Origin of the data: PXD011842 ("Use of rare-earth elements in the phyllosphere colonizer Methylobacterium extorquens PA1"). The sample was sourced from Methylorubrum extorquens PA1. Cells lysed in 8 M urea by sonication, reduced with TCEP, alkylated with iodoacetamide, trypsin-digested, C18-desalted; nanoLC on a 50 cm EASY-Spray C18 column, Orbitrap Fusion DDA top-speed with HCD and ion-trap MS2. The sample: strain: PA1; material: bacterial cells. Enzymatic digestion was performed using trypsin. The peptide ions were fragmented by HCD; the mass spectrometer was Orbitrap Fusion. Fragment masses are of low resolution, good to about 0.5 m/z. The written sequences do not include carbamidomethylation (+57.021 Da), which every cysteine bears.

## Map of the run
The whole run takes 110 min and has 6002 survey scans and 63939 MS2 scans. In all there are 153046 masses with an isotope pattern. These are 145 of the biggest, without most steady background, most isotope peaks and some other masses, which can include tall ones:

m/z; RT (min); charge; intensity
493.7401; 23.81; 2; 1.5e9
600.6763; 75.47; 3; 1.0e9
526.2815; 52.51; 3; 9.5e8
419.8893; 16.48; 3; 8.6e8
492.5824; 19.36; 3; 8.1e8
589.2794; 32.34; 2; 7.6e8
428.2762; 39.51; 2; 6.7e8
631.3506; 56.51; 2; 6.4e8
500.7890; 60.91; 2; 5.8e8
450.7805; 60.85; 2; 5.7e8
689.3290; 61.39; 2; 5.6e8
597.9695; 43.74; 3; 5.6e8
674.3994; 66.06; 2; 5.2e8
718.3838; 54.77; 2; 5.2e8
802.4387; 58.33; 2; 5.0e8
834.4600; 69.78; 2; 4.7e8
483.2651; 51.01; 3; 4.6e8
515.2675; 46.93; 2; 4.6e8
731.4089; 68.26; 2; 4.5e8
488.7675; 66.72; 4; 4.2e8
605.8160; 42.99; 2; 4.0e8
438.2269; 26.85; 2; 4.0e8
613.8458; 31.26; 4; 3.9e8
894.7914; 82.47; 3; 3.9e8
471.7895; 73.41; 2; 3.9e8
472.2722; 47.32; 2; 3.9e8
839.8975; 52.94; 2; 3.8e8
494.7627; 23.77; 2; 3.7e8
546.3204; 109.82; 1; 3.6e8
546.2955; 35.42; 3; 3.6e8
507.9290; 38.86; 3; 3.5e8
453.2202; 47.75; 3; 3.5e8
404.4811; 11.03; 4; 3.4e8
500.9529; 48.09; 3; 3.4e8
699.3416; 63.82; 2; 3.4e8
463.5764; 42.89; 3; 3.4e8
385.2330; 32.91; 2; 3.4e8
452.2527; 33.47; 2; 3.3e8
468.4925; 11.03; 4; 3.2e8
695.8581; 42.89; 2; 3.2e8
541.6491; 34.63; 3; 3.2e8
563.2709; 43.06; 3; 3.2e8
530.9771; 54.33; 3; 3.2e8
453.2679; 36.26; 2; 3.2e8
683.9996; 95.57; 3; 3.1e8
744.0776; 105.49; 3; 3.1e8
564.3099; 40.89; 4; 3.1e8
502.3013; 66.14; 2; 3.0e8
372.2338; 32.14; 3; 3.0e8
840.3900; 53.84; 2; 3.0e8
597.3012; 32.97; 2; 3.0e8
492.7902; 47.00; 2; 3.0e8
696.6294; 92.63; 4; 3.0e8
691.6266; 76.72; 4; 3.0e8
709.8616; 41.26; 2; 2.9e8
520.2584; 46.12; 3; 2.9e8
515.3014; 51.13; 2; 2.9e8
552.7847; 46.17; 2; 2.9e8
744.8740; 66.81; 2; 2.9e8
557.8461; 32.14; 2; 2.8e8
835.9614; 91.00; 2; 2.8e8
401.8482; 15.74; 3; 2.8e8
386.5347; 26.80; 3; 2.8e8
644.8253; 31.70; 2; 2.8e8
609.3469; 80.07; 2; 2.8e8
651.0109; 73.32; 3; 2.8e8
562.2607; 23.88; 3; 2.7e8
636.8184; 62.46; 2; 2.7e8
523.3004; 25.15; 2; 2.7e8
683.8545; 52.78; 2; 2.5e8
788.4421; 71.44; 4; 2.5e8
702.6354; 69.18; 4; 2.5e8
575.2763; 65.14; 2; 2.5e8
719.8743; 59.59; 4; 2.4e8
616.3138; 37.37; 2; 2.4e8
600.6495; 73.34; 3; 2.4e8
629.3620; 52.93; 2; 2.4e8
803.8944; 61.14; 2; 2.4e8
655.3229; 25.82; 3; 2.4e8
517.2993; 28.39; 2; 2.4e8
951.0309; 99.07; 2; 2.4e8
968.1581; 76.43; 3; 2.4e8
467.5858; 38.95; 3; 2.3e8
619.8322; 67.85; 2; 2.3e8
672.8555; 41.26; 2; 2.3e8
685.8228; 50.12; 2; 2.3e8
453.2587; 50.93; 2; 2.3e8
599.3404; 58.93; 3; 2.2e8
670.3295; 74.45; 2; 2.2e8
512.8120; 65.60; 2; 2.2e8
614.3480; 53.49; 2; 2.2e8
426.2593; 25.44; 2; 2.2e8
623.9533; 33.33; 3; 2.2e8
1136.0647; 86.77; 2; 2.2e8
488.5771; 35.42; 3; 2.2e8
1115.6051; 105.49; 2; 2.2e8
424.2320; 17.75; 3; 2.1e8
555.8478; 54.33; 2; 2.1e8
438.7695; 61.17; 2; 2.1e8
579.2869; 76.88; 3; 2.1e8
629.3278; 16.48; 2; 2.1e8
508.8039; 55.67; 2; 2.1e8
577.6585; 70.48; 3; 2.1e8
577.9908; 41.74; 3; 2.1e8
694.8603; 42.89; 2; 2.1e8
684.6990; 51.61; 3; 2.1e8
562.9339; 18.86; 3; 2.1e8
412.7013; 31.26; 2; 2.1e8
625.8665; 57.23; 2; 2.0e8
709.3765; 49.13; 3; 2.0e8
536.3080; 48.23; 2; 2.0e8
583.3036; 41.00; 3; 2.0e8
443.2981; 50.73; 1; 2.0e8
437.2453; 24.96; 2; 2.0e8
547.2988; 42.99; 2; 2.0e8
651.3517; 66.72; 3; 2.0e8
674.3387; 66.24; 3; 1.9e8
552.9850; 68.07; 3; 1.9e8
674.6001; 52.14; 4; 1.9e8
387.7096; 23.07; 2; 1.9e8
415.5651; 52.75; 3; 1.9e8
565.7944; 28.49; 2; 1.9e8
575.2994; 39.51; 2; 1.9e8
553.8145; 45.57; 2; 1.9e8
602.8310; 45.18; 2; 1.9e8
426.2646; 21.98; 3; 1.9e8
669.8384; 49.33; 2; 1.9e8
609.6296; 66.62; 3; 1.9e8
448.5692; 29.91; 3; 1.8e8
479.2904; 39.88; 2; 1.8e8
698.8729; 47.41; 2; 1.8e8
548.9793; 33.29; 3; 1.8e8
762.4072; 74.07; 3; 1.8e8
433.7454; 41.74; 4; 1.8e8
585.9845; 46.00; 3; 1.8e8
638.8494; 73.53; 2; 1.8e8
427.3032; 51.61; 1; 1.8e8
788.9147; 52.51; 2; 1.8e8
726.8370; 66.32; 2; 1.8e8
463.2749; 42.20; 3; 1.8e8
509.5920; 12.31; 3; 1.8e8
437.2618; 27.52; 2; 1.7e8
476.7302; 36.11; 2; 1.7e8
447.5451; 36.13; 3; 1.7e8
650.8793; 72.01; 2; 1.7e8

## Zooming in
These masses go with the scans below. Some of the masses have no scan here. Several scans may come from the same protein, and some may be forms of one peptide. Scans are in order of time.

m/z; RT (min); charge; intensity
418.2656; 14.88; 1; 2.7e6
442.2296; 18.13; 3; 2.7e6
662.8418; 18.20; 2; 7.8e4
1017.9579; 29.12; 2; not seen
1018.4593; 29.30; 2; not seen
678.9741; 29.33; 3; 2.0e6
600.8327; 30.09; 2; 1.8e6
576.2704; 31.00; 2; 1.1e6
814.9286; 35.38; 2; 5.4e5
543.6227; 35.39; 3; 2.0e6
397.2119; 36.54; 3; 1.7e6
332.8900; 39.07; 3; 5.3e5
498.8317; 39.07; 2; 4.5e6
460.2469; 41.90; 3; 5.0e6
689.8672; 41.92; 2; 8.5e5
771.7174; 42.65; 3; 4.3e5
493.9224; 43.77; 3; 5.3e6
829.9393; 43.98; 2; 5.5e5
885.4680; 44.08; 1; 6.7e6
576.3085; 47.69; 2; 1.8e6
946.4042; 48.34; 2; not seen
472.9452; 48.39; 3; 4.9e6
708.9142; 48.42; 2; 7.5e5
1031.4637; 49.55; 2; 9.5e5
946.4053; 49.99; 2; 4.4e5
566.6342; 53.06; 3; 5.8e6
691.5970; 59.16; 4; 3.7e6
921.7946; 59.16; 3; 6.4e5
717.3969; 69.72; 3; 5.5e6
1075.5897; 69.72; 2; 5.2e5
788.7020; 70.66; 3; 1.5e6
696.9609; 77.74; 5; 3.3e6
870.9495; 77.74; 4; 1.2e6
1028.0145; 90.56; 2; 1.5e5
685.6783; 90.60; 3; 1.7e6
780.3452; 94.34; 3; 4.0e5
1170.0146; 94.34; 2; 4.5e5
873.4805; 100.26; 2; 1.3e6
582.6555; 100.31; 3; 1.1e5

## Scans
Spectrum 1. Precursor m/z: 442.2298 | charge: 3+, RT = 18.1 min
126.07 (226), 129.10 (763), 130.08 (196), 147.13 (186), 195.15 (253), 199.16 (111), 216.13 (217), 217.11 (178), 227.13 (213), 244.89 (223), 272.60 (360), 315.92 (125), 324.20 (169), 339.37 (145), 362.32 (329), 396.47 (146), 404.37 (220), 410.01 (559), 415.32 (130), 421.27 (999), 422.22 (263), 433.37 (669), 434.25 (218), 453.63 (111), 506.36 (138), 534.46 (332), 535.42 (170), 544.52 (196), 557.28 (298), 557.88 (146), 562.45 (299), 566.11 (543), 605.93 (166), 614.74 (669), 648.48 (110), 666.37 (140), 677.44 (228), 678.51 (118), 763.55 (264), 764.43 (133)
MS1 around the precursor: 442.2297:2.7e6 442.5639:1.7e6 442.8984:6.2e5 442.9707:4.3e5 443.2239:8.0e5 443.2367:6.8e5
Assignments:
- 129.10: y1-H2O
- 147.13: y1
- 195.15: b2
- 315.92: b6-H2O++
- 339.37: y6++
- 362.32: y3
- 396.47: y7++
- 410.01: y11+++
- 415.32: y4-H2O
- 421.27: b4
- 422.22: b4 13C
- 433.37: y4
- 434.25: y4 13C
- 506.36: a5
- 534.46: b5
- 562.45: y5
- 566.11: y10++
- 614.74: y11++
- 648.48: b6
- 677.44: y6
- 678.51: y6 13C
- 763.55: b7
- 764.43: b7 13C
Best hit: PPPELNDEASKK [high, 99%]

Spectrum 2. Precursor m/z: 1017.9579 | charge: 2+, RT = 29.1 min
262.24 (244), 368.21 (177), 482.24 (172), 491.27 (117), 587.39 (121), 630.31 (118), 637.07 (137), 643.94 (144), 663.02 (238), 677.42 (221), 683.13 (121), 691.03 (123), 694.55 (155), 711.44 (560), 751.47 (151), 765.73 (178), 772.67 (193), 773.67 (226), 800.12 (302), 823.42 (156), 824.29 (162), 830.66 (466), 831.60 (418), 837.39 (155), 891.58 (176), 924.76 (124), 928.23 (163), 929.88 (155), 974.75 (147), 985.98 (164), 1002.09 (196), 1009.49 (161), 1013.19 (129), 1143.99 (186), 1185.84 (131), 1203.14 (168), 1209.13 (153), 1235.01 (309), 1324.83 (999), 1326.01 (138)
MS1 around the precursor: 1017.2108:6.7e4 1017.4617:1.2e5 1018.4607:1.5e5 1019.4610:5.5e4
Assignments:
- 368.21: b3
- 482.24: b4
- 663.02: y12++
- 677.42: y6
- 711.44: b6
- 1324.83: y12
- 1326.01: y12 13C
Best hit: GYM[Oxidation]NNDPPPELNDEASKK [fairly high, 90%]

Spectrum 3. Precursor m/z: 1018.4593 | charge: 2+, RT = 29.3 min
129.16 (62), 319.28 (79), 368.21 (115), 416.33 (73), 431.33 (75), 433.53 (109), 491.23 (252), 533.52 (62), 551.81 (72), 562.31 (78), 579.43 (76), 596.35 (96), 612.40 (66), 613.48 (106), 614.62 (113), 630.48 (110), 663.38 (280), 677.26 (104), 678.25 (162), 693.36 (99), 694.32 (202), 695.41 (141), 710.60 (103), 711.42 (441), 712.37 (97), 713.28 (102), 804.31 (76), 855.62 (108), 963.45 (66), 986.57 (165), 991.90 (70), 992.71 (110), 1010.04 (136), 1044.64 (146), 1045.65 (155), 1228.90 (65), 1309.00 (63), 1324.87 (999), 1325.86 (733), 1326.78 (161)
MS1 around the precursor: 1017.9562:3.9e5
Assignments:
- 129.16: y1-H2O
- 368.21: b3
- 416.33: y4-NH3
- 433.53: y4
- 562.31: y5
- 579.43: b5-NH3
- 596.35: b5
- 614.62: y11++
- 677.26: y6
- 693.36: b6-H2O
- 694.32: b6-NH3
- 711.42: b6
- 712.37: b6 13C
- 1324.87: y12
- 1325.86: y12 13C
Best hit: GYM[Oxidation]NNDPPPELNDEASKK isolated at M+1 [medium, 80%]; or GYM[Oxidation]NNDPPPELN[Deamidated]DEASKK [very low, 10%]
The extra dalton could be deamidation or an isotope peak.

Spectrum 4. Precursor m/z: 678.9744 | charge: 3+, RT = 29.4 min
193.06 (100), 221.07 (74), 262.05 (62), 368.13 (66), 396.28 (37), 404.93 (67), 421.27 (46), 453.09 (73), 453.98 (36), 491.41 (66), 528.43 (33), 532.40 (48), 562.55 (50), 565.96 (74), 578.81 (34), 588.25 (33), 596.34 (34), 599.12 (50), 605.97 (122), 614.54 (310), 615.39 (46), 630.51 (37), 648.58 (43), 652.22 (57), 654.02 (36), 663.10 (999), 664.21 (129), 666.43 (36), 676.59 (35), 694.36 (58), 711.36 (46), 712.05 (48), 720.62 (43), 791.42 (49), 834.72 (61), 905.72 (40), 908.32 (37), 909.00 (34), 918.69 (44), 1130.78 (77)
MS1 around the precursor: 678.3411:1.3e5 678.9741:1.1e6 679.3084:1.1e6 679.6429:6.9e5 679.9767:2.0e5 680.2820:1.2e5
The same neutral mass as scan 2, in a different charge state and at about the same time. Shared peaks include that scan's b3, b6 and y12++.
Assignments:
- 193.06: a2
- 221.07: b2
- 368.13: b3
- 396.28: y7++
- 562.55: y5
- 565.96: y10++
- 596.34: b5
- 605.97: y16+++ or y11-NH3++
- 614.54: y11++
- 663.10: y12++
- 694.36: b6-NH3
- 711.36: b6
- 720.62: y13++
- 834.72: y15++
- 1130.78: y10
Best hit: GYM[Oxidation]NNDPPPELNDEASKK [high, 99%]

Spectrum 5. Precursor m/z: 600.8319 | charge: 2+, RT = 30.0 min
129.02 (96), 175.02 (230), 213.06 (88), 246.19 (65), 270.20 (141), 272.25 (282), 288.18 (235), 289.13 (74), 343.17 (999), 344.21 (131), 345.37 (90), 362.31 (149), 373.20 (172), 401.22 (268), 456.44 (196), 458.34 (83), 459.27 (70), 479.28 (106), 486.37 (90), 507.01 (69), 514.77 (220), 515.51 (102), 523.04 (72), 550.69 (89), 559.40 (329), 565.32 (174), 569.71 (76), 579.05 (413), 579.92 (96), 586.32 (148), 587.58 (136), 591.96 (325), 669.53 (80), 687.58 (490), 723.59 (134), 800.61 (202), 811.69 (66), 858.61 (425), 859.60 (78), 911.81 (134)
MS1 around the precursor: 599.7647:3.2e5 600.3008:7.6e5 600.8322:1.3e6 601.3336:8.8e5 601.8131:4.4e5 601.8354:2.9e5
Assignments:
- 175.02: y1
- 246.19: y2
- 270.20: b3-H2O
- 288.18: b3
- 343.17: y3
- 373.20: a4
- 401.22: b4
- 458.34: y4
- 486.37: a5
- 559.40: y5
- 591.96: prec-H2O++
- 669.53: y6-H2O
- 687.58: y6
- 800.61: y7
- 858.61: b8
- 859.60: b8 13C
Best hit: ATDLLKTDPAR [high, 99%]

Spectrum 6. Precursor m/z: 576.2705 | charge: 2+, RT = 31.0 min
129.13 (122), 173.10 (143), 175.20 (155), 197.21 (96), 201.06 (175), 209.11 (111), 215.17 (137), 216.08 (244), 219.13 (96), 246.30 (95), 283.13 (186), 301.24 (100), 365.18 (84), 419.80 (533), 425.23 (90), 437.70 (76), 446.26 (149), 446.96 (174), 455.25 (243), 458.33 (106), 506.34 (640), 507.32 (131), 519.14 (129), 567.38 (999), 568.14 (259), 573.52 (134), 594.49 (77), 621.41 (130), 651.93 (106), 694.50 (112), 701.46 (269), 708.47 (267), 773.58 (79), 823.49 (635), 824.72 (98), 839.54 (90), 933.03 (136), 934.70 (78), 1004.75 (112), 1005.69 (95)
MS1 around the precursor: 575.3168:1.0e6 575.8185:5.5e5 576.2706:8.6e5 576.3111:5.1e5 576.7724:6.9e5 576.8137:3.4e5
Assignments:
- 129.13: b2
- 175.20: y1
- 216.08: b3
- 246.30: y2
- 301.24: a4
- 506.34: y4
- 507.32: y4 13C
- 567.38: prec-H2O++
- 621.41: y5
- 708.47: y6
- 823.49: y7
Best hit: AGSLDSDPYAR [high, 99%]

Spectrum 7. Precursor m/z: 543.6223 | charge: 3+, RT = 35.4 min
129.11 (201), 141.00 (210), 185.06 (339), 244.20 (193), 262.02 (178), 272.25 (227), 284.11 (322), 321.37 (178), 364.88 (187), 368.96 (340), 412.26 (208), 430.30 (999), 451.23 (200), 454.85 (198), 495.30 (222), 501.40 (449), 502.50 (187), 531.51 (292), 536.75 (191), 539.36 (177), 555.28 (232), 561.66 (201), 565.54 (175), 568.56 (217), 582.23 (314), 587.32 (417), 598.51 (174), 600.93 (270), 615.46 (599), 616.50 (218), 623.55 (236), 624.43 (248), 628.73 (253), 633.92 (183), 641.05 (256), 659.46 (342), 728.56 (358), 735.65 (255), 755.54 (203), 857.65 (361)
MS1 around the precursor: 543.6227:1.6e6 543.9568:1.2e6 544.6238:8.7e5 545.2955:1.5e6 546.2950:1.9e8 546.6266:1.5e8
Assignments:
- 364.88: y7++
- 412.26: y4-H2O
- 430.30: y4
- 451.23: b8++
- 501.40: y5
- 502.50: y5 13C
- 615.46: y6
- 616.50: y6 13C
- 659.46: b6
- 728.56: y7
- 755.54: b7-NH3
- 857.65: y8
Best hit: QKVSESIEINAPADK [high, 99%]

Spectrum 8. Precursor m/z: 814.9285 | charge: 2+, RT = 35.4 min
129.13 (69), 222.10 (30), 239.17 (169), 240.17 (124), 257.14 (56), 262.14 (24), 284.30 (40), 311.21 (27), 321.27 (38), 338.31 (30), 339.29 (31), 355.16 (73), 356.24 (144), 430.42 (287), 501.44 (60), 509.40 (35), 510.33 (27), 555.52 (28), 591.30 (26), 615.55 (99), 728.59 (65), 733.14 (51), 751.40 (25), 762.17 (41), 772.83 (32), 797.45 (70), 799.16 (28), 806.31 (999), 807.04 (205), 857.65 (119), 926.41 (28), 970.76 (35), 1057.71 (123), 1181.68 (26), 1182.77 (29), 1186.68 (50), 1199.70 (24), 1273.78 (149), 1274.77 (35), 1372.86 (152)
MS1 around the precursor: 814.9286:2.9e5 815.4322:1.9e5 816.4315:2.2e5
The same neutral mass as scan 7, in a different charge state and at about the same time. Shared peaks include scan 7's y4, y5, y6, y7 and y8.
Assignments:
- 129.13: y1-H2O
- 239.17: b2-H2O
- 257.14: b2
- 262.14: y2
- 338.31: b3-H2O
- 339.29: b3-NH3
- 356.24: b3
- 430.42: y4
- 501.44: y5
- 555.52: b5-NH3
- 615.55: y6
- 728.59: y7
- 751.40: y14++
- 806.31: prec-H2O++
- 857.65: y8
- 970.76: y9
- 1057.71: y10
- 1181.68: b11-H2O
- 1182.77: b11-NH3
- 1186.68: y11
- 1199.70: b11
- 1273.78: y12
- 1274.77: y12 13C
- 1372.86: y13
Best hit: QKVSESIEINAPADK [high, 99%]

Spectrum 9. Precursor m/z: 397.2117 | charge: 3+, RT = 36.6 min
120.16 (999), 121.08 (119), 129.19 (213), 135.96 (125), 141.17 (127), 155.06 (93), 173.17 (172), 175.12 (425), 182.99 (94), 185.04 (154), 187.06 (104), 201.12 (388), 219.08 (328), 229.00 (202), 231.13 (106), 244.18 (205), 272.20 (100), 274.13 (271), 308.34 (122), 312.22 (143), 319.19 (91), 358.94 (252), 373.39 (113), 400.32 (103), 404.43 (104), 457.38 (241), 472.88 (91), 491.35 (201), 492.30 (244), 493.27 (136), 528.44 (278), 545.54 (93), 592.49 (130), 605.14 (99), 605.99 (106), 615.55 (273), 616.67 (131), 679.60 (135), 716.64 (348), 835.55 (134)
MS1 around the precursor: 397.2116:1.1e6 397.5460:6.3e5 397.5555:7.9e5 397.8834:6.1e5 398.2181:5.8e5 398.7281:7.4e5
Assignments: none
Best hit: unassigned

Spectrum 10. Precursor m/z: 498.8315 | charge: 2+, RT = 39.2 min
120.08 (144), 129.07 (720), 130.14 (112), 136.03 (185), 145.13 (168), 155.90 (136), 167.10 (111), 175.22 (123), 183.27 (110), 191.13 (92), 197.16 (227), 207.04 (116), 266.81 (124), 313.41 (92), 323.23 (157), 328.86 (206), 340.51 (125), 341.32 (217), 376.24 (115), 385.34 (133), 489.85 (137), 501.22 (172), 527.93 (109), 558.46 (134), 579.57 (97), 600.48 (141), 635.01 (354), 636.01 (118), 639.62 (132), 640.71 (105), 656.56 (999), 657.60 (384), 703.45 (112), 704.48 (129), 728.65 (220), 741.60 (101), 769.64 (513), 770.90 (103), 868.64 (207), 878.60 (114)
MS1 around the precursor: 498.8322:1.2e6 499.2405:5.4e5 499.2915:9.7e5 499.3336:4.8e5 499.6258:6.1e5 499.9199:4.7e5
Assignments:
- 175.22: y1
- 313.41: a3
- 323.23: b3-H2O
- 328.86: y6++
- 341.32: b3
- 385.34: y7++
- 489.85: prec-H2O++
- 656.56: y6
- 657.60: y6 13C
- 769.64: y7
- 868.64: y8
Best hit: KVIPGITIR [high, 98%]

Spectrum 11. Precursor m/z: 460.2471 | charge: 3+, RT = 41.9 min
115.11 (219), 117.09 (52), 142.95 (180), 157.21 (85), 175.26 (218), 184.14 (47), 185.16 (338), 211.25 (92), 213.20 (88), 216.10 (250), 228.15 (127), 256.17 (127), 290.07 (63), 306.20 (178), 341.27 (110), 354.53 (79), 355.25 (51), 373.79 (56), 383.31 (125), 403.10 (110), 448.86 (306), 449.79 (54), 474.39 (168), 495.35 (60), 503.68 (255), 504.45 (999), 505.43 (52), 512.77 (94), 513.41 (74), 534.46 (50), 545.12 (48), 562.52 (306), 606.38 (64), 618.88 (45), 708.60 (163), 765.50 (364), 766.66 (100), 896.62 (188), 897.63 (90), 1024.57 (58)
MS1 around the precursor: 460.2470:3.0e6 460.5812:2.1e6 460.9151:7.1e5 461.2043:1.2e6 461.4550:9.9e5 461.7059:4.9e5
Assignments:
- 115.11: a2
- 142.95: b2
- 157.21: y1-H2O
- 175.26: y1
- 228.15: a3
- 256.17: b3
- 290.07: y2
- 306.20: y5++
- 355.25: b4
- 383.31: y7++
- 403.10: y3
- 448.86: y8++
- 474.39: y4
- 512.77: y9++
- 562.52: y10++
- 618.88: y11++
- 708.60: y6
- 765.50: y7
- 766.66: y7 13C
- 896.62: y8
- 897.63: y8 13C
- 1024.57: y9
Best hit: AALVQMGPHAIDR [high, 99%]

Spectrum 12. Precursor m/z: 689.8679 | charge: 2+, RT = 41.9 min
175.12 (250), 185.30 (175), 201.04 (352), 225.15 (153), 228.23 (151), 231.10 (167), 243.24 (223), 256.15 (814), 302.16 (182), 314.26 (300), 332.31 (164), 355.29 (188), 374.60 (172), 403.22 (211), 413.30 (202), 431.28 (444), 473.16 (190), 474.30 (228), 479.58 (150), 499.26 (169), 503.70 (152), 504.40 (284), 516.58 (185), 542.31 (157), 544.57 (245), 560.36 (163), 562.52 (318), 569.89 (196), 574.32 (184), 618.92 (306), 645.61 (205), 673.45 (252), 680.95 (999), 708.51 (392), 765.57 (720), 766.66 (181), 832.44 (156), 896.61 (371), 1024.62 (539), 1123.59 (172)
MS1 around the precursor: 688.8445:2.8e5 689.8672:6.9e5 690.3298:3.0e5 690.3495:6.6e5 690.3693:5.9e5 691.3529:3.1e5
Same neutral mass as scan 11, at another charge and at about the same time. Shared peaks include that scan's y3, y4, y6, y7, y8, y9, y10++ and y11++.
Assignments:
- 175.12: y1
- 228.23: a3
- 256.15: b3
- 355.29: b4
- 403.22: y3
- 474.30: y4
- 562.52: y10++
- 618.92: y11++
- 645.61: y12-H2O++
- 680.95: prec-H2O++
- 708.51: y6
- 765.57: y7
- 766.66: y7 13C
- 896.61: y8
- 1024.62: y9
- 1123.59: y10
Best hit: AALVQMGPHAIDR [high, 99%]

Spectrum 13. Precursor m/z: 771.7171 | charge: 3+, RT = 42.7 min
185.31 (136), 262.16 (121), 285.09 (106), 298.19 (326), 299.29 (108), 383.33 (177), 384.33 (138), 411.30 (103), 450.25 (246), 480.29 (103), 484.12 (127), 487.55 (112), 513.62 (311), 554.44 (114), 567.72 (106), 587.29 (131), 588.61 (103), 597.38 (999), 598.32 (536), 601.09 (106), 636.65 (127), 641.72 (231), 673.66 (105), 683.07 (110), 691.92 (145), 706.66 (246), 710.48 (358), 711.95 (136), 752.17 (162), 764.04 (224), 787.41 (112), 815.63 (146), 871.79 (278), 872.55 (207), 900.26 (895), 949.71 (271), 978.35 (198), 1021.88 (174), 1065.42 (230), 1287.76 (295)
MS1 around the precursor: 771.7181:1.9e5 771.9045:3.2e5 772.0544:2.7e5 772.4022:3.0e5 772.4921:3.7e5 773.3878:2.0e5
Assignments:
- 185.31: b2
- 554.44: b7-H2O
- 710.48: y23+++
- 752.17: y15++
- 787.41: y16++
- 871.79: y18++
- 900.26: y19++
- 949.71: y20++ or b21++
- 978.35: y21++
- 1021.88: y22++
- 1065.42: y23++
Best hit: ALSSGVGPAAGTSLREDAGAEPSGR [fairly high, 90%]

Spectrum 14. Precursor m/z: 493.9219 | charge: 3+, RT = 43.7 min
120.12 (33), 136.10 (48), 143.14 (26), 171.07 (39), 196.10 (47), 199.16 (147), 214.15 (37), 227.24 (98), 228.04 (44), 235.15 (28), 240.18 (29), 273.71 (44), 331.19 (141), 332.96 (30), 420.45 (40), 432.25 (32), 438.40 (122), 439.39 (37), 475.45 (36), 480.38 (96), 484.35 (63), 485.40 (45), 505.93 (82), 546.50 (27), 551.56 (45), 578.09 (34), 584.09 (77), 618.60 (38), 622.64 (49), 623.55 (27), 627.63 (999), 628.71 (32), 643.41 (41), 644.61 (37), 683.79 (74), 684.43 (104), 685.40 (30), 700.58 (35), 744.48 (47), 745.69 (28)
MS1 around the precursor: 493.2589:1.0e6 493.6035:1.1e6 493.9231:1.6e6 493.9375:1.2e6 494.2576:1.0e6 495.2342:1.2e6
Assignments:
- 120.12: imm(F)
- 199.16: a2
- 214.15: y2-H2O
- 227.24: b2
- 331.19: y6++
- 432.25: y8++
- 505.93: y9++
- 627.63: y12++
- 643.41: y6-H2O
- 683.79: y13++
Best hit: ILSGVFSDDRTGGR [fairly high, 95%]

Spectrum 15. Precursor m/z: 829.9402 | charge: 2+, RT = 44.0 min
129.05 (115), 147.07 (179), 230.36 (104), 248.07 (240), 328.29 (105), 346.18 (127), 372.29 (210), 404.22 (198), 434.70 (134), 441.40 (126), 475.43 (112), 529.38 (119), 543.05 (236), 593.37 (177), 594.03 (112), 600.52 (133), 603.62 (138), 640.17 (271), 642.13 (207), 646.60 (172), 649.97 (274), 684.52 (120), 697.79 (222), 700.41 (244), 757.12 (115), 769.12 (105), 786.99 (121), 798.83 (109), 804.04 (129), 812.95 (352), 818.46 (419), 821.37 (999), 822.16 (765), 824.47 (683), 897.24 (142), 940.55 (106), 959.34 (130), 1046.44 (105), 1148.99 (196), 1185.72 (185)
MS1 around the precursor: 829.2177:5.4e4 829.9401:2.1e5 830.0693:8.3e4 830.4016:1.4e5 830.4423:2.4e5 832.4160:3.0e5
Assignments:
- 129.05: y1-H2O
- 147.07: y1
- 248.07: y2
- 593.37: b11++
- 649.97: b12++
- 700.41: b6
- 821.37: prec-H2O++
- 959.34: y9
- 1185.72: b11
Best hit: QSVNRDGAEIDLITK [fairly high, 90%]

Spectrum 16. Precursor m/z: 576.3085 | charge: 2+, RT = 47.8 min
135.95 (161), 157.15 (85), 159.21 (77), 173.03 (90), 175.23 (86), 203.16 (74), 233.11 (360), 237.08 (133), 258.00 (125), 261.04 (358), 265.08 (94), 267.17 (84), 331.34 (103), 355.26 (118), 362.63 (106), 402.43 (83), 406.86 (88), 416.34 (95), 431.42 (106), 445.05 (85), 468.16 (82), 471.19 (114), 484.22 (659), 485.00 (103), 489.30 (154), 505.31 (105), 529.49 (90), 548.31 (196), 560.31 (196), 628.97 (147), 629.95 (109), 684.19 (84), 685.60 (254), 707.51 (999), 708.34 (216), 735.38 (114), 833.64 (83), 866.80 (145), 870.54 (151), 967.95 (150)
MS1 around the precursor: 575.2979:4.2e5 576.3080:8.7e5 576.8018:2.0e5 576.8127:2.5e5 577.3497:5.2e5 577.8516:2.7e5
Assignments:
- 135.95: imm(Y)
- 157.15: a2
- 331.34: y3
- 402.43: y4
- 484.22: y9++
- 489.30: y5
- 560.31: y6
- 707.51: y7
- 708.34: y7 13C
- 870.54: y8
Best hit: LAPYFASAPSK [high, 99%]

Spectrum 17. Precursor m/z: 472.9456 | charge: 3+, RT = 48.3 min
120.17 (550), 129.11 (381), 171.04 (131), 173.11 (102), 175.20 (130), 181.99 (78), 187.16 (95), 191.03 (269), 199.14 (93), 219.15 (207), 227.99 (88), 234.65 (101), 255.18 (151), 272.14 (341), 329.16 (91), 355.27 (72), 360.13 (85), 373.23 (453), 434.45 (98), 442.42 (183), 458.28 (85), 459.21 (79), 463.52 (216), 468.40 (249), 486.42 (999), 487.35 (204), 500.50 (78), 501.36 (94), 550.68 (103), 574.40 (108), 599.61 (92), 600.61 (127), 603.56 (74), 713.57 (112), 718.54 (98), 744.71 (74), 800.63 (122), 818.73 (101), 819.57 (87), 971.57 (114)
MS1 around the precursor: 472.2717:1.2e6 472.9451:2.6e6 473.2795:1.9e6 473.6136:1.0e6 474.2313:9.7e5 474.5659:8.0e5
Assignments:
- 120.17: imm(F)
- 175.20: y1
- 187.16: y3++
- 191.03: a2
- 219.15: b2
- 255.18: y2-NH3
- 272.14: y2
- 355.27: y3-H2O
- 373.23: y3
- 468.40: y4-H2O
- 486.42: y4 or y9++
- 550.68: y10++
- 599.61: y5
- 971.57: y9
Best hit: FAVKPTSSILTPR [high, 99%]

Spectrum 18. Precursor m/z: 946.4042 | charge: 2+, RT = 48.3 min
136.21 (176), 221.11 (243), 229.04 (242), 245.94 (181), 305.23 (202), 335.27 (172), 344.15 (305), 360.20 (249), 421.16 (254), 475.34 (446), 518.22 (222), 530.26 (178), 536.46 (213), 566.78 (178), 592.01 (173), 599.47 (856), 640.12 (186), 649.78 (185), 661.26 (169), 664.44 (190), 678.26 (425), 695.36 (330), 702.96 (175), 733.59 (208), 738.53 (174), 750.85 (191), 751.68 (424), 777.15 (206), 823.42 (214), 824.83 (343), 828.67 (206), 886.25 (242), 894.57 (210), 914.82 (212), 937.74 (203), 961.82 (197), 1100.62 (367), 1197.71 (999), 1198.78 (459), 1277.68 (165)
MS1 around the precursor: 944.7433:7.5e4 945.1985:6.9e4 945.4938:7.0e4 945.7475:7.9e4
Assignments:
- 136.21: imm(Y)
- 221.11: b2
- 305.23: y3
- 599.47: y11++
- 664.44: y6
- 678.26: b6-NH3
- 695.36: b6
- 937.74: prec-H2O++
- 1100.62: y10
- 1197.71: y11
- 1198.78: y11 13C
Best hit: GYMNNDPPPELN[Deamidated]DEASK [fairly high, 85%]

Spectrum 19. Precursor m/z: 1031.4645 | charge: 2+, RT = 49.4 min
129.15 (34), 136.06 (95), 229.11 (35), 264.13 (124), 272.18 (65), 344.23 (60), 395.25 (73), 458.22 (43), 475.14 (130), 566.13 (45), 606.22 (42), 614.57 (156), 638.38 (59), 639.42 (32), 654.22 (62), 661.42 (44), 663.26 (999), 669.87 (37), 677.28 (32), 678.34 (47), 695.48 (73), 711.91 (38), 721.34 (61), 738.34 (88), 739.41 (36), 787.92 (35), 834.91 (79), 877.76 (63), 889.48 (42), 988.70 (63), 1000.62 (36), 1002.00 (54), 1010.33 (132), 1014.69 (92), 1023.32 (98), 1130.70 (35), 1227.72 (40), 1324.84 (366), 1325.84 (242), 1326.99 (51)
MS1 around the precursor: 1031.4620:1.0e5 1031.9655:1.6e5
Assignments:
- 129.15: y1-H2O
- 136.06: imm(Y)
- 264.13: b2
- 344.23: y3-H2O
- 395.25: b3
- 606.22: b5-NH3
- 614.57: y11++
- 663.26: y12++
- 677.28: y6
- 721.34: b6-NH3
- 738.34: b6
- 739.41: b6 13C
- 1023.32: prec-NH3++
- 1130.70: y10
- 1227.72: y11
- 1324.84: y12
- 1325.84: y12 13C
Best hit: [Carbamyl]-GYMNNDPPPELNDEASKK [very low, 35%]

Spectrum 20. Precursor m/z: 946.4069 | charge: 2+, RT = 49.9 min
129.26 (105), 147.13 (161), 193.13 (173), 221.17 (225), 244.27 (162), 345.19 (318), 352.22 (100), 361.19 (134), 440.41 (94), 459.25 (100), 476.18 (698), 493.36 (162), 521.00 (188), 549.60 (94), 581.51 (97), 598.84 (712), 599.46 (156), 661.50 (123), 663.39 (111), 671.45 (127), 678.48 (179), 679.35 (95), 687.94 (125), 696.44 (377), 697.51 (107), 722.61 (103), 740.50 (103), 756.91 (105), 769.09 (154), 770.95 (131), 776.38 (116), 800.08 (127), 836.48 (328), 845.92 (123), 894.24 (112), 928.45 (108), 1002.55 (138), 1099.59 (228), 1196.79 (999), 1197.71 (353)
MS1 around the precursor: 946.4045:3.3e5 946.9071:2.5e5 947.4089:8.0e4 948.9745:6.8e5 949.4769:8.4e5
Assignments:
- 129.26: y1-H2O
- 147.13: y1
- 193.13: a2
- 221.17: b2
- 352.22: b3
- 598.84: y11++
- 663.39: y6
- 696.44: b6
- 697.51: b6 13C
- 770.95: y14++
- 776.38: y7 or b7-NH3
- 836.48: y15++
- 1002.55: y9
- 1099.59: y10
- 1196.79: y11
- 1197.71: y11 13C
Best hit: GYMNN[Deamidated]DPPPELNDEASK [low, 50%]; or GYMN[Deamidated]NDPPPELNDEASK [low, 45%]
Too few site-determining ions to place the modification firmly.

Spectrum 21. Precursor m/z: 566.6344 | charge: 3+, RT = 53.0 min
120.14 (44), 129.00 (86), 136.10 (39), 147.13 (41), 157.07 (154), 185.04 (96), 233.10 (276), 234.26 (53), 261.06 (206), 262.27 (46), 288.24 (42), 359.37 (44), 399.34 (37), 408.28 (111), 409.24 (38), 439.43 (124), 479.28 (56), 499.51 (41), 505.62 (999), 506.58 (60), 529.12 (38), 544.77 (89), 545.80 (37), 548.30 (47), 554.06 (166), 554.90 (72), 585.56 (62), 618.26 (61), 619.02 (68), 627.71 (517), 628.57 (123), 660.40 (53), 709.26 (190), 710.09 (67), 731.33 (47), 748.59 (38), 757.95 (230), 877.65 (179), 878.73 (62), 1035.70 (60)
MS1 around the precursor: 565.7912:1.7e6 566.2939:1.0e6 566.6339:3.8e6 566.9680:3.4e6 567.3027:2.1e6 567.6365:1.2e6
Assignments:
- 120.14: imm(F)
- 136.10: imm(Y)
- 147.13: y1
- 157.07: a2
- 185.04: b2
- 439.43: y8++
- 505.62: y14+++
- 548.30: y5-NH3
- 554.06: y11++
- 627.71: y12++
- 709.26: y13++
- 748.59: y14-H2O++
- 877.65: y8
- 878.73: y8 13C
- 1035.70: y10
Best hit: LAPYFASAPSKAEAFK [fairly high, 90%]

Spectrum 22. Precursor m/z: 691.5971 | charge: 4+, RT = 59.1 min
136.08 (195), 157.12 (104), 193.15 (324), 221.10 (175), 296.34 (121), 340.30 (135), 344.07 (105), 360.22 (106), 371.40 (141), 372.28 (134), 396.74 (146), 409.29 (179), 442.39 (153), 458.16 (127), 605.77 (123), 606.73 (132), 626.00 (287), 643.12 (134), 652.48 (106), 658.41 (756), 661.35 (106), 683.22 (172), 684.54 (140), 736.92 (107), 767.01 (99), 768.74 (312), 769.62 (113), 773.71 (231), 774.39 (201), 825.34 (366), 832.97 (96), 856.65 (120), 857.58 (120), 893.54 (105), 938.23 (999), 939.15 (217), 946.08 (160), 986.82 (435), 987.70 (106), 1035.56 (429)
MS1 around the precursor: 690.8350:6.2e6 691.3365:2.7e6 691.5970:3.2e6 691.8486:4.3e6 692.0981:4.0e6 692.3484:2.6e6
Assignments:
- 136.08: imm(Y)
- 193.15: a2
- 221.10: b2
- 626.00: y17+++
- 658.41: y18+++
- 767.01: y21+++
- 768.74: y14++
- 774.39: b7-H2O
- 825.34: y15++
- 938.23: y17++
- 986.82: y18++
- 1035.56: y19++
Best hit: GYMNNDPPPELNDEASKKAVLGLYK [fairly high, 90%]

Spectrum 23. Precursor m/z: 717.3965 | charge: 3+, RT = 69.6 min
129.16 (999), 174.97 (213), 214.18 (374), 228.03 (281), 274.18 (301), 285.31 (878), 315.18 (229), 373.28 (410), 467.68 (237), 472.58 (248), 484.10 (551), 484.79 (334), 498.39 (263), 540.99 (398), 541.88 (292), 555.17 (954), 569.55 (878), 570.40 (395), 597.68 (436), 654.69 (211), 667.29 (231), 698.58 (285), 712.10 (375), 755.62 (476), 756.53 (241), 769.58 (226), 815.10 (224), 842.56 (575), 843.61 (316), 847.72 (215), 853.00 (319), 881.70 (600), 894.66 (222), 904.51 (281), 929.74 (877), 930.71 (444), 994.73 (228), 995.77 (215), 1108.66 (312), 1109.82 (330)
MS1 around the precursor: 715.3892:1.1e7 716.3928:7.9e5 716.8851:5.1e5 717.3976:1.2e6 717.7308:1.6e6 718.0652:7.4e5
Assignments:
- 174.97: y1
- 274.18: y2
- 285.31: y5++
- 373.28: y3
- 472.58: y4
- 555.17: b12++
- 569.55: y5
- 570.40: y5 13C
- 654.69: b6 or b14++
- 698.58: y6
- 755.62: y7
- 756.53: y7 13C
- 842.56: y8
- 843.61: y8 13C
- 853.00: y18++
- 881.70: b9
- 929.74: y9
- 930.71: y9 13C
- 994.73: b10
- 1108.66: b12
Best hit: FLANHAGGILGGISSGEPVVVR [high, 99%]

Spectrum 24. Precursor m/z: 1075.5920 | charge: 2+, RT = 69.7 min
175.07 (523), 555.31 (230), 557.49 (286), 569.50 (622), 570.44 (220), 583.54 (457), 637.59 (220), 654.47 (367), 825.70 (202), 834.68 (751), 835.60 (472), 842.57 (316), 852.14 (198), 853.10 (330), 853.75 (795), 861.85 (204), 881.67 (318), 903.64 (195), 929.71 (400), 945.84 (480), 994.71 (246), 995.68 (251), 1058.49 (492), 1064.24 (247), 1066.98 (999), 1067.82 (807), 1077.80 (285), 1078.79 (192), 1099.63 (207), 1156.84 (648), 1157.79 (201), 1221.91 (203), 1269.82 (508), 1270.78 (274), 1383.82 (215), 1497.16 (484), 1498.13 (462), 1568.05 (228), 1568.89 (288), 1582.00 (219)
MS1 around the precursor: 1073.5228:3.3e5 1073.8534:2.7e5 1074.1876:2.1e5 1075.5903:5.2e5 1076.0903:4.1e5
The same neutral mass as scan 23, at another charge and at about the same time. The peaks in common include scan 23's b9, b10, y1, y5, y8, y9 and y18++.
Assignments:
- 175.07: y1
- 569.50: y5
- 570.44: y5 13C
- 583.54: b5
- 637.59: b6-NH3
- 654.47: b6
- 825.70: y8-NH3
- 842.57: y8
- 853.10: y18++
- 881.67: b9
- 929.71: y9
- 945.84: y20++
- 994.71: b10
- 1066.98: prec-H2O++
- 1099.63: y11
- 1156.84: y12
- 1157.79: y12 13C
- 1221.91: b13
- 1269.82: y13
- 1270.78: y13 13C
- 1497.16: y16
- 1498.13: y16 13C
- 1568.05: y17
- 1582.00: b17
Best hit: FLANHAGGILGGISSGEPVVVR [high, 99%]

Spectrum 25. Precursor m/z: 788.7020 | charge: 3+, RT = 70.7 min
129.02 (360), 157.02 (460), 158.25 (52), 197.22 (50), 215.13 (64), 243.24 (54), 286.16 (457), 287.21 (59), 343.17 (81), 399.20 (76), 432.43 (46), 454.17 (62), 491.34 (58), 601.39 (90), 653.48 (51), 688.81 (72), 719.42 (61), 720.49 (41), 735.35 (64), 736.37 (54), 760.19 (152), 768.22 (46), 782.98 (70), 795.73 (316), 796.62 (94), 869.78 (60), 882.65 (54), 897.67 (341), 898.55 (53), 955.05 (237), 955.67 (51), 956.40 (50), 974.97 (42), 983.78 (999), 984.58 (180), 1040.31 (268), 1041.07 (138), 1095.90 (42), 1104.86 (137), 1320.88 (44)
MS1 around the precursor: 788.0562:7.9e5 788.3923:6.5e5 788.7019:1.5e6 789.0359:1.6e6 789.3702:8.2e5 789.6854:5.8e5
Assignments:
- 129.02: a2
- 157.02: b2
- 286.16: b3
- 399.20: b4
- 653.48: y11++
- 688.81: y12++
- 735.35: y6
- 760.19: y14++
- 782.98: prec-H2O+++
- 795.73: y15++
- 897.67: y17++
- 955.05: y18++
- 956.40: b20-H2O++
- 983.78: y19++
- 1040.31: y20++
- 1104.86: y21++
Best hit: GVEIGDGFAAAALRGEDNADEMR [high, 99%]

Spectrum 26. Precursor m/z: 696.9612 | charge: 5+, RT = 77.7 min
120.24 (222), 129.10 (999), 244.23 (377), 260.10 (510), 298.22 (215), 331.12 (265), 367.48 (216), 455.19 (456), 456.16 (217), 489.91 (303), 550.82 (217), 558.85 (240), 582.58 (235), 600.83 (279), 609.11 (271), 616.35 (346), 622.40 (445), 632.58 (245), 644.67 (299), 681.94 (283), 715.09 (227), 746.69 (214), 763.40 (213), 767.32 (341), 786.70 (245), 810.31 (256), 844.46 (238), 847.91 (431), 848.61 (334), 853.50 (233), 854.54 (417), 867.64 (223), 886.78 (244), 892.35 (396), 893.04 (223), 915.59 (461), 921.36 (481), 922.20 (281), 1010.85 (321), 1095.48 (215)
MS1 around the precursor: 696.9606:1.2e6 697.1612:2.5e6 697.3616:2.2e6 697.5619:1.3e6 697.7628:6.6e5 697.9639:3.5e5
Assignments:
- 120.24: imm(F)
- 244.23: y2
- 260.10: b2
- 331.12: b3
- 489.91: b9++
- 550.82: y10++
- 616.35: y17+++
- 622.40: b5
- 681.94: y12++
- 854.54: y24+++
- 921.36: b8
- 922.20: b8 13C
Best hit: MQAYQVSIGTLDKEAPTDGLFDAKPFDAVKKP [fairly high, 90%]

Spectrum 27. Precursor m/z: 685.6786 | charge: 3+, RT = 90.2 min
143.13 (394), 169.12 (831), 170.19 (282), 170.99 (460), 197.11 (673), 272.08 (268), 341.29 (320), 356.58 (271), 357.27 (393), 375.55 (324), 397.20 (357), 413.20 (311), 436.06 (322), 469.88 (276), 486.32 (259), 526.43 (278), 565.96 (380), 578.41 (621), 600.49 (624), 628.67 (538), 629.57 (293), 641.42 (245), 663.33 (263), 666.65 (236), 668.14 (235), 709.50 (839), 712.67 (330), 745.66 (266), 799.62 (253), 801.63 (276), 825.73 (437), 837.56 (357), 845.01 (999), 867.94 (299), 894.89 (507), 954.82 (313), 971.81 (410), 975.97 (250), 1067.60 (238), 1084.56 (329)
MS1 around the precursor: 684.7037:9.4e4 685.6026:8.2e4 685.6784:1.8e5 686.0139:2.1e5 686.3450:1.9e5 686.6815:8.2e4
Assignments:
- 486.32: b10++
- 526.43: y4
- 578.41: y10++
- 641.42: y5
- 709.50: y12++
- 712.67: y6
- 825.73: y7
- 845.01: y15++
- 894.89: y16++
- 971.81: b10
- 1084.56: y9
Best hit: AVPVAEAMMACVLADHTLR [high, 99%]

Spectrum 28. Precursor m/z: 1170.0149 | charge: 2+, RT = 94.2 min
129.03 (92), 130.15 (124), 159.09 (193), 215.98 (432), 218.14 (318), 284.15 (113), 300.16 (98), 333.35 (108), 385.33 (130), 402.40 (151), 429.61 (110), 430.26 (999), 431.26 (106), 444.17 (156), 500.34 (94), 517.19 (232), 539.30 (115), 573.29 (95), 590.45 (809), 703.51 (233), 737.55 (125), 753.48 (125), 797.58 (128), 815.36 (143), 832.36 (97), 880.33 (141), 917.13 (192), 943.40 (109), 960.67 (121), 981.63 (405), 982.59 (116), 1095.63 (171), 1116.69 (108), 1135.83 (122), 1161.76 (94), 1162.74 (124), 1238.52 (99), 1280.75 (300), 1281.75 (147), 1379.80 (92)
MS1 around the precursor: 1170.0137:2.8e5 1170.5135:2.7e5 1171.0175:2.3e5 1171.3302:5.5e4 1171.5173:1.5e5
Assignments:
- 130.15: y1-NH3
- 159.09: imm(W)
- 215.98: b2
- 218.14: y2
- 333.35: y3
- 385.33: b3-NH3
- 402.40: b3
- 430.26: y4
- 431.26: y4 13C
- 500.34: b4-NH3
- 517.19: b4
- 573.29: y5-NH3
- 590.45: y5
- 703.51: b5
- 737.55: y6
- 815.36: b6-NH3
- 832.36: b6
- 943.40: b7-NH3
- 960.67: b7
- 981.63: y8
- 982.59: y8 13C
- 1095.63: y9
- 1116.69: b9
- 1280.75: y11
- 1281.75: y11 13C
- 1379.80: y12
Best hit: TNWDWEQVGQNPFFCPDAK [high, 99%]

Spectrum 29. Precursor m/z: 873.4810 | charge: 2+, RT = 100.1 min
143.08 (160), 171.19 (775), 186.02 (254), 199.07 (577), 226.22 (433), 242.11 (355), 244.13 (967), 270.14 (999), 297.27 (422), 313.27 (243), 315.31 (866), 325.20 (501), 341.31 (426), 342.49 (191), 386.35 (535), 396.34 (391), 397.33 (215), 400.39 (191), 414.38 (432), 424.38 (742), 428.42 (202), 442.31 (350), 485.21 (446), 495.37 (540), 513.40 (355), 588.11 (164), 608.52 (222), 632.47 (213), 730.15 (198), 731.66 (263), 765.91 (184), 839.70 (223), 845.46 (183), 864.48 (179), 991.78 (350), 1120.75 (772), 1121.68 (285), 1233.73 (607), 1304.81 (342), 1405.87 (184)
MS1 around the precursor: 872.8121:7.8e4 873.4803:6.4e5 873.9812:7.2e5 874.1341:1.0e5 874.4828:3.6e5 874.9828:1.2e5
Assignments:
- 171.19: a2
- 199.07: b2
- 226.22: y2-H2O
- 242.11: a3
- 244.13: y2
- 270.14: b3
- 297.27: y3-H2O
- 313.27: a4
- 315.31: y3
- 341.31: b4
- 386.35: y4
- 414.38: a5
- 424.38: b5-H2O
- 442.31: b5
- 485.21: y5
- 495.37: b6-H2O
- 513.40: b6
- 608.52: b7-H2O
- 632.47: y6
- 730.15: y14-H2O++
- 731.66: y7
- 845.46: y8-NH3
- 864.48: prec-H2O++
- 991.78: y9
- 1120.75: y10
- 1121.68: y10 13C
- 1233.73: y11
- 1304.81: y12
- 1405.87: y13
Best hit: VVAATAIEEMVFVAAPK [high, 99%]

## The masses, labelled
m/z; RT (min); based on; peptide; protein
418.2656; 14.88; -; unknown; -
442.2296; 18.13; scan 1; PPPELNDEASKK; MxaD family protein (A0A2N9ATS0)
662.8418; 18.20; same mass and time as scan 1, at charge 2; PPPELNDEASKK; MxaD family protein (A0A2N9ATS0)
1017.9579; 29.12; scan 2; GYM[Oxidation]NNDPPPELNDEASKK; MxaD family protein (A0A2N9ATS0)
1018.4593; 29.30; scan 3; GYM[Oxidation]NNDPPPELNDEASKK isolated at M+1 (uncertain); MxaD family protein (A0A2N9ATS0)
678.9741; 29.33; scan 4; GYM[Oxidation]NNDPPPELNDEASKK; MxaD family protein (A0A2N9ATS0)
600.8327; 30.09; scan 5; ATDLLKTDPAR; ABC-type nitrate/sulfonate/bicarbonate transport systems periplasmic components-like protein (B7KSE4)
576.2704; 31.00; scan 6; AGSLDSDPYAR; DUF1214 domain-containing protein (A0A2N9AX17)
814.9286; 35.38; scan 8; QKVSESIEINAPADK; MxaD family protein (A0A2N9ATS0)
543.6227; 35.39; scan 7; QKVSESIEINAPADK; MxaD family protein (A0A2N9ATS0)
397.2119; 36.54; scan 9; unknown; -
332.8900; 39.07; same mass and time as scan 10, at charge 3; KVIPGITIR; aroC
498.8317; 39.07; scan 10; KVIPGITIR; aroC
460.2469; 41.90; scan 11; AALVQMGPHAIDR; aroC
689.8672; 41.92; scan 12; AALVQMGPHAIDR; aroC
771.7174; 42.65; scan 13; ALSSGVGPAAGTSLREDAGAEPSGR; DUF1214 domain-containing protein (A0A2N9AX17)
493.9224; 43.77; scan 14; ILSGVFSDDRTGGR; aroC
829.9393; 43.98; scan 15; QSVNRDGAEIDLITK; aroC
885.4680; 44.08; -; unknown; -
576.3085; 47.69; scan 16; LAPYFASAPSK; ABC-type nitrate/sulfonate/bicarbonate transport systems periplasmic components-like protein (B7KSE4)
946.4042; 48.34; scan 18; GYMNNDPPPELN[Deamidated]DEASK; MxaD family protein (A0A2N9ATS0)
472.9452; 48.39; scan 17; FAVKPTSSILTPR; aroC
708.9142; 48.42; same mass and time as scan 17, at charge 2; FAVKPTSSILTPR; aroC
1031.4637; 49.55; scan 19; [Carbamyl]-GYMNNDPPPELNDEASKK (only a guess); MxaD family protein (A0A2N9ATS0), if the peptide is right
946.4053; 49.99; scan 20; GYMNN[Deamidated]DPPPELNDEASK (site uncertain); MxaD family protein (A0A2N9ATS0)
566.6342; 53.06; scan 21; LAPYFASAPSKAEAFK; ABC-type nitrate/sulfonate/bicarbonate transport systems periplasmic components-like protein (B7KSE4)
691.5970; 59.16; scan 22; GYMNNDPPPELNDEASKKAVLGLYK; MxaD family protein (A0A2N9ATS0)
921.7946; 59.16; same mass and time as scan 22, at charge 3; GYMNNDPPPELNDEASKKAVLGLYK; MxaD family protein (A0A2N9ATS0)
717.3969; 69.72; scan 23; FLANHAGGILGGISSGEPVVVR; aroC
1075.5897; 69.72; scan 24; FLANHAGGILGGISSGEPVVVR; aroC
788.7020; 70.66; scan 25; GVEIGDGFAAAALRGEDNADEMR; aroC
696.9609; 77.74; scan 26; MQAYQVSIGTLDKEAPTDGLFDAKPFDAVKKP; ABC-type nitrate/sulfonate/bicarbonate transport systems periplasmic components-like protein (B7KSE4)
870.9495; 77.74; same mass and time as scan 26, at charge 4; MQAYQVSIGTLDKEAPTDGLFDAKPFDAVKKP; ABC-type nitrate/sulfonate/bicarbonate transport systems periplasmic components-like protein (B7KSE4)
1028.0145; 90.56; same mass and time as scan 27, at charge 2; AVPVAEAMMACVLADHTLR; aroC
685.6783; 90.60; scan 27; AVPVAEAMMACVLADHTLR; aroC
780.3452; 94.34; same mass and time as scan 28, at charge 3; TNWDWEQVGQNPFFCPDAK; aroC
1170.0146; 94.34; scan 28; TNWDWEQVGQNPFFCPDAK; aroC
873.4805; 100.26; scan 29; VVAATAIEEMVFVAAPK; ABC-type nitrate/sulfonate/bicarbonate transport systems periplasmic components-like protein (B7KSE4)
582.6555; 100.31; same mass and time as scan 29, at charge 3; VVAATAIEEMVFVAAPK; ABC-type nitrate/sulfonate/bicarbonate transport systems periplasmic components-like protein (B7KSE4)

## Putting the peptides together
- Scans 1, 2, 3, 4, 7, 8, 18, 20 and 22: 5 peptides of MxaD family protein (TK0001_4135, A0A2N9ATS0, Methylorubrum extorquens). These scans cover residues 38-52 and 149-173 of its 187 residues. Scan 19 may belong here too.
- Scans 5, 16, 21, 26 and 29: 5 peptides of ABC-type nitrate/sulfonate/bicarbonate transport systems periplasmic components-like protein (Mchl_4846, B7KSE4, Methylorubrum extorquens). These scans cover residues 103-135, 256-266 and 310-341 of its 341 residues.
- Scans 6 and 13: 2 peptides of DUF1214 domain-containing protein (TK0001_5277, A0A2N9AX17, Methylorubrum extorquens). These scans cover residues 2-26 and 95-105 of its 243 residues.
- Scans 10, 11, 12, 14, 15, 17, 23, 24, 25, 27 and 28: 9 peptides of Chorismate synthase (aroC, A9W6U7, Methylorubrum extorquens). These scans cover residues 67-80, 150-190, 248-270, 279-328 and 339-357 of its 366 residues.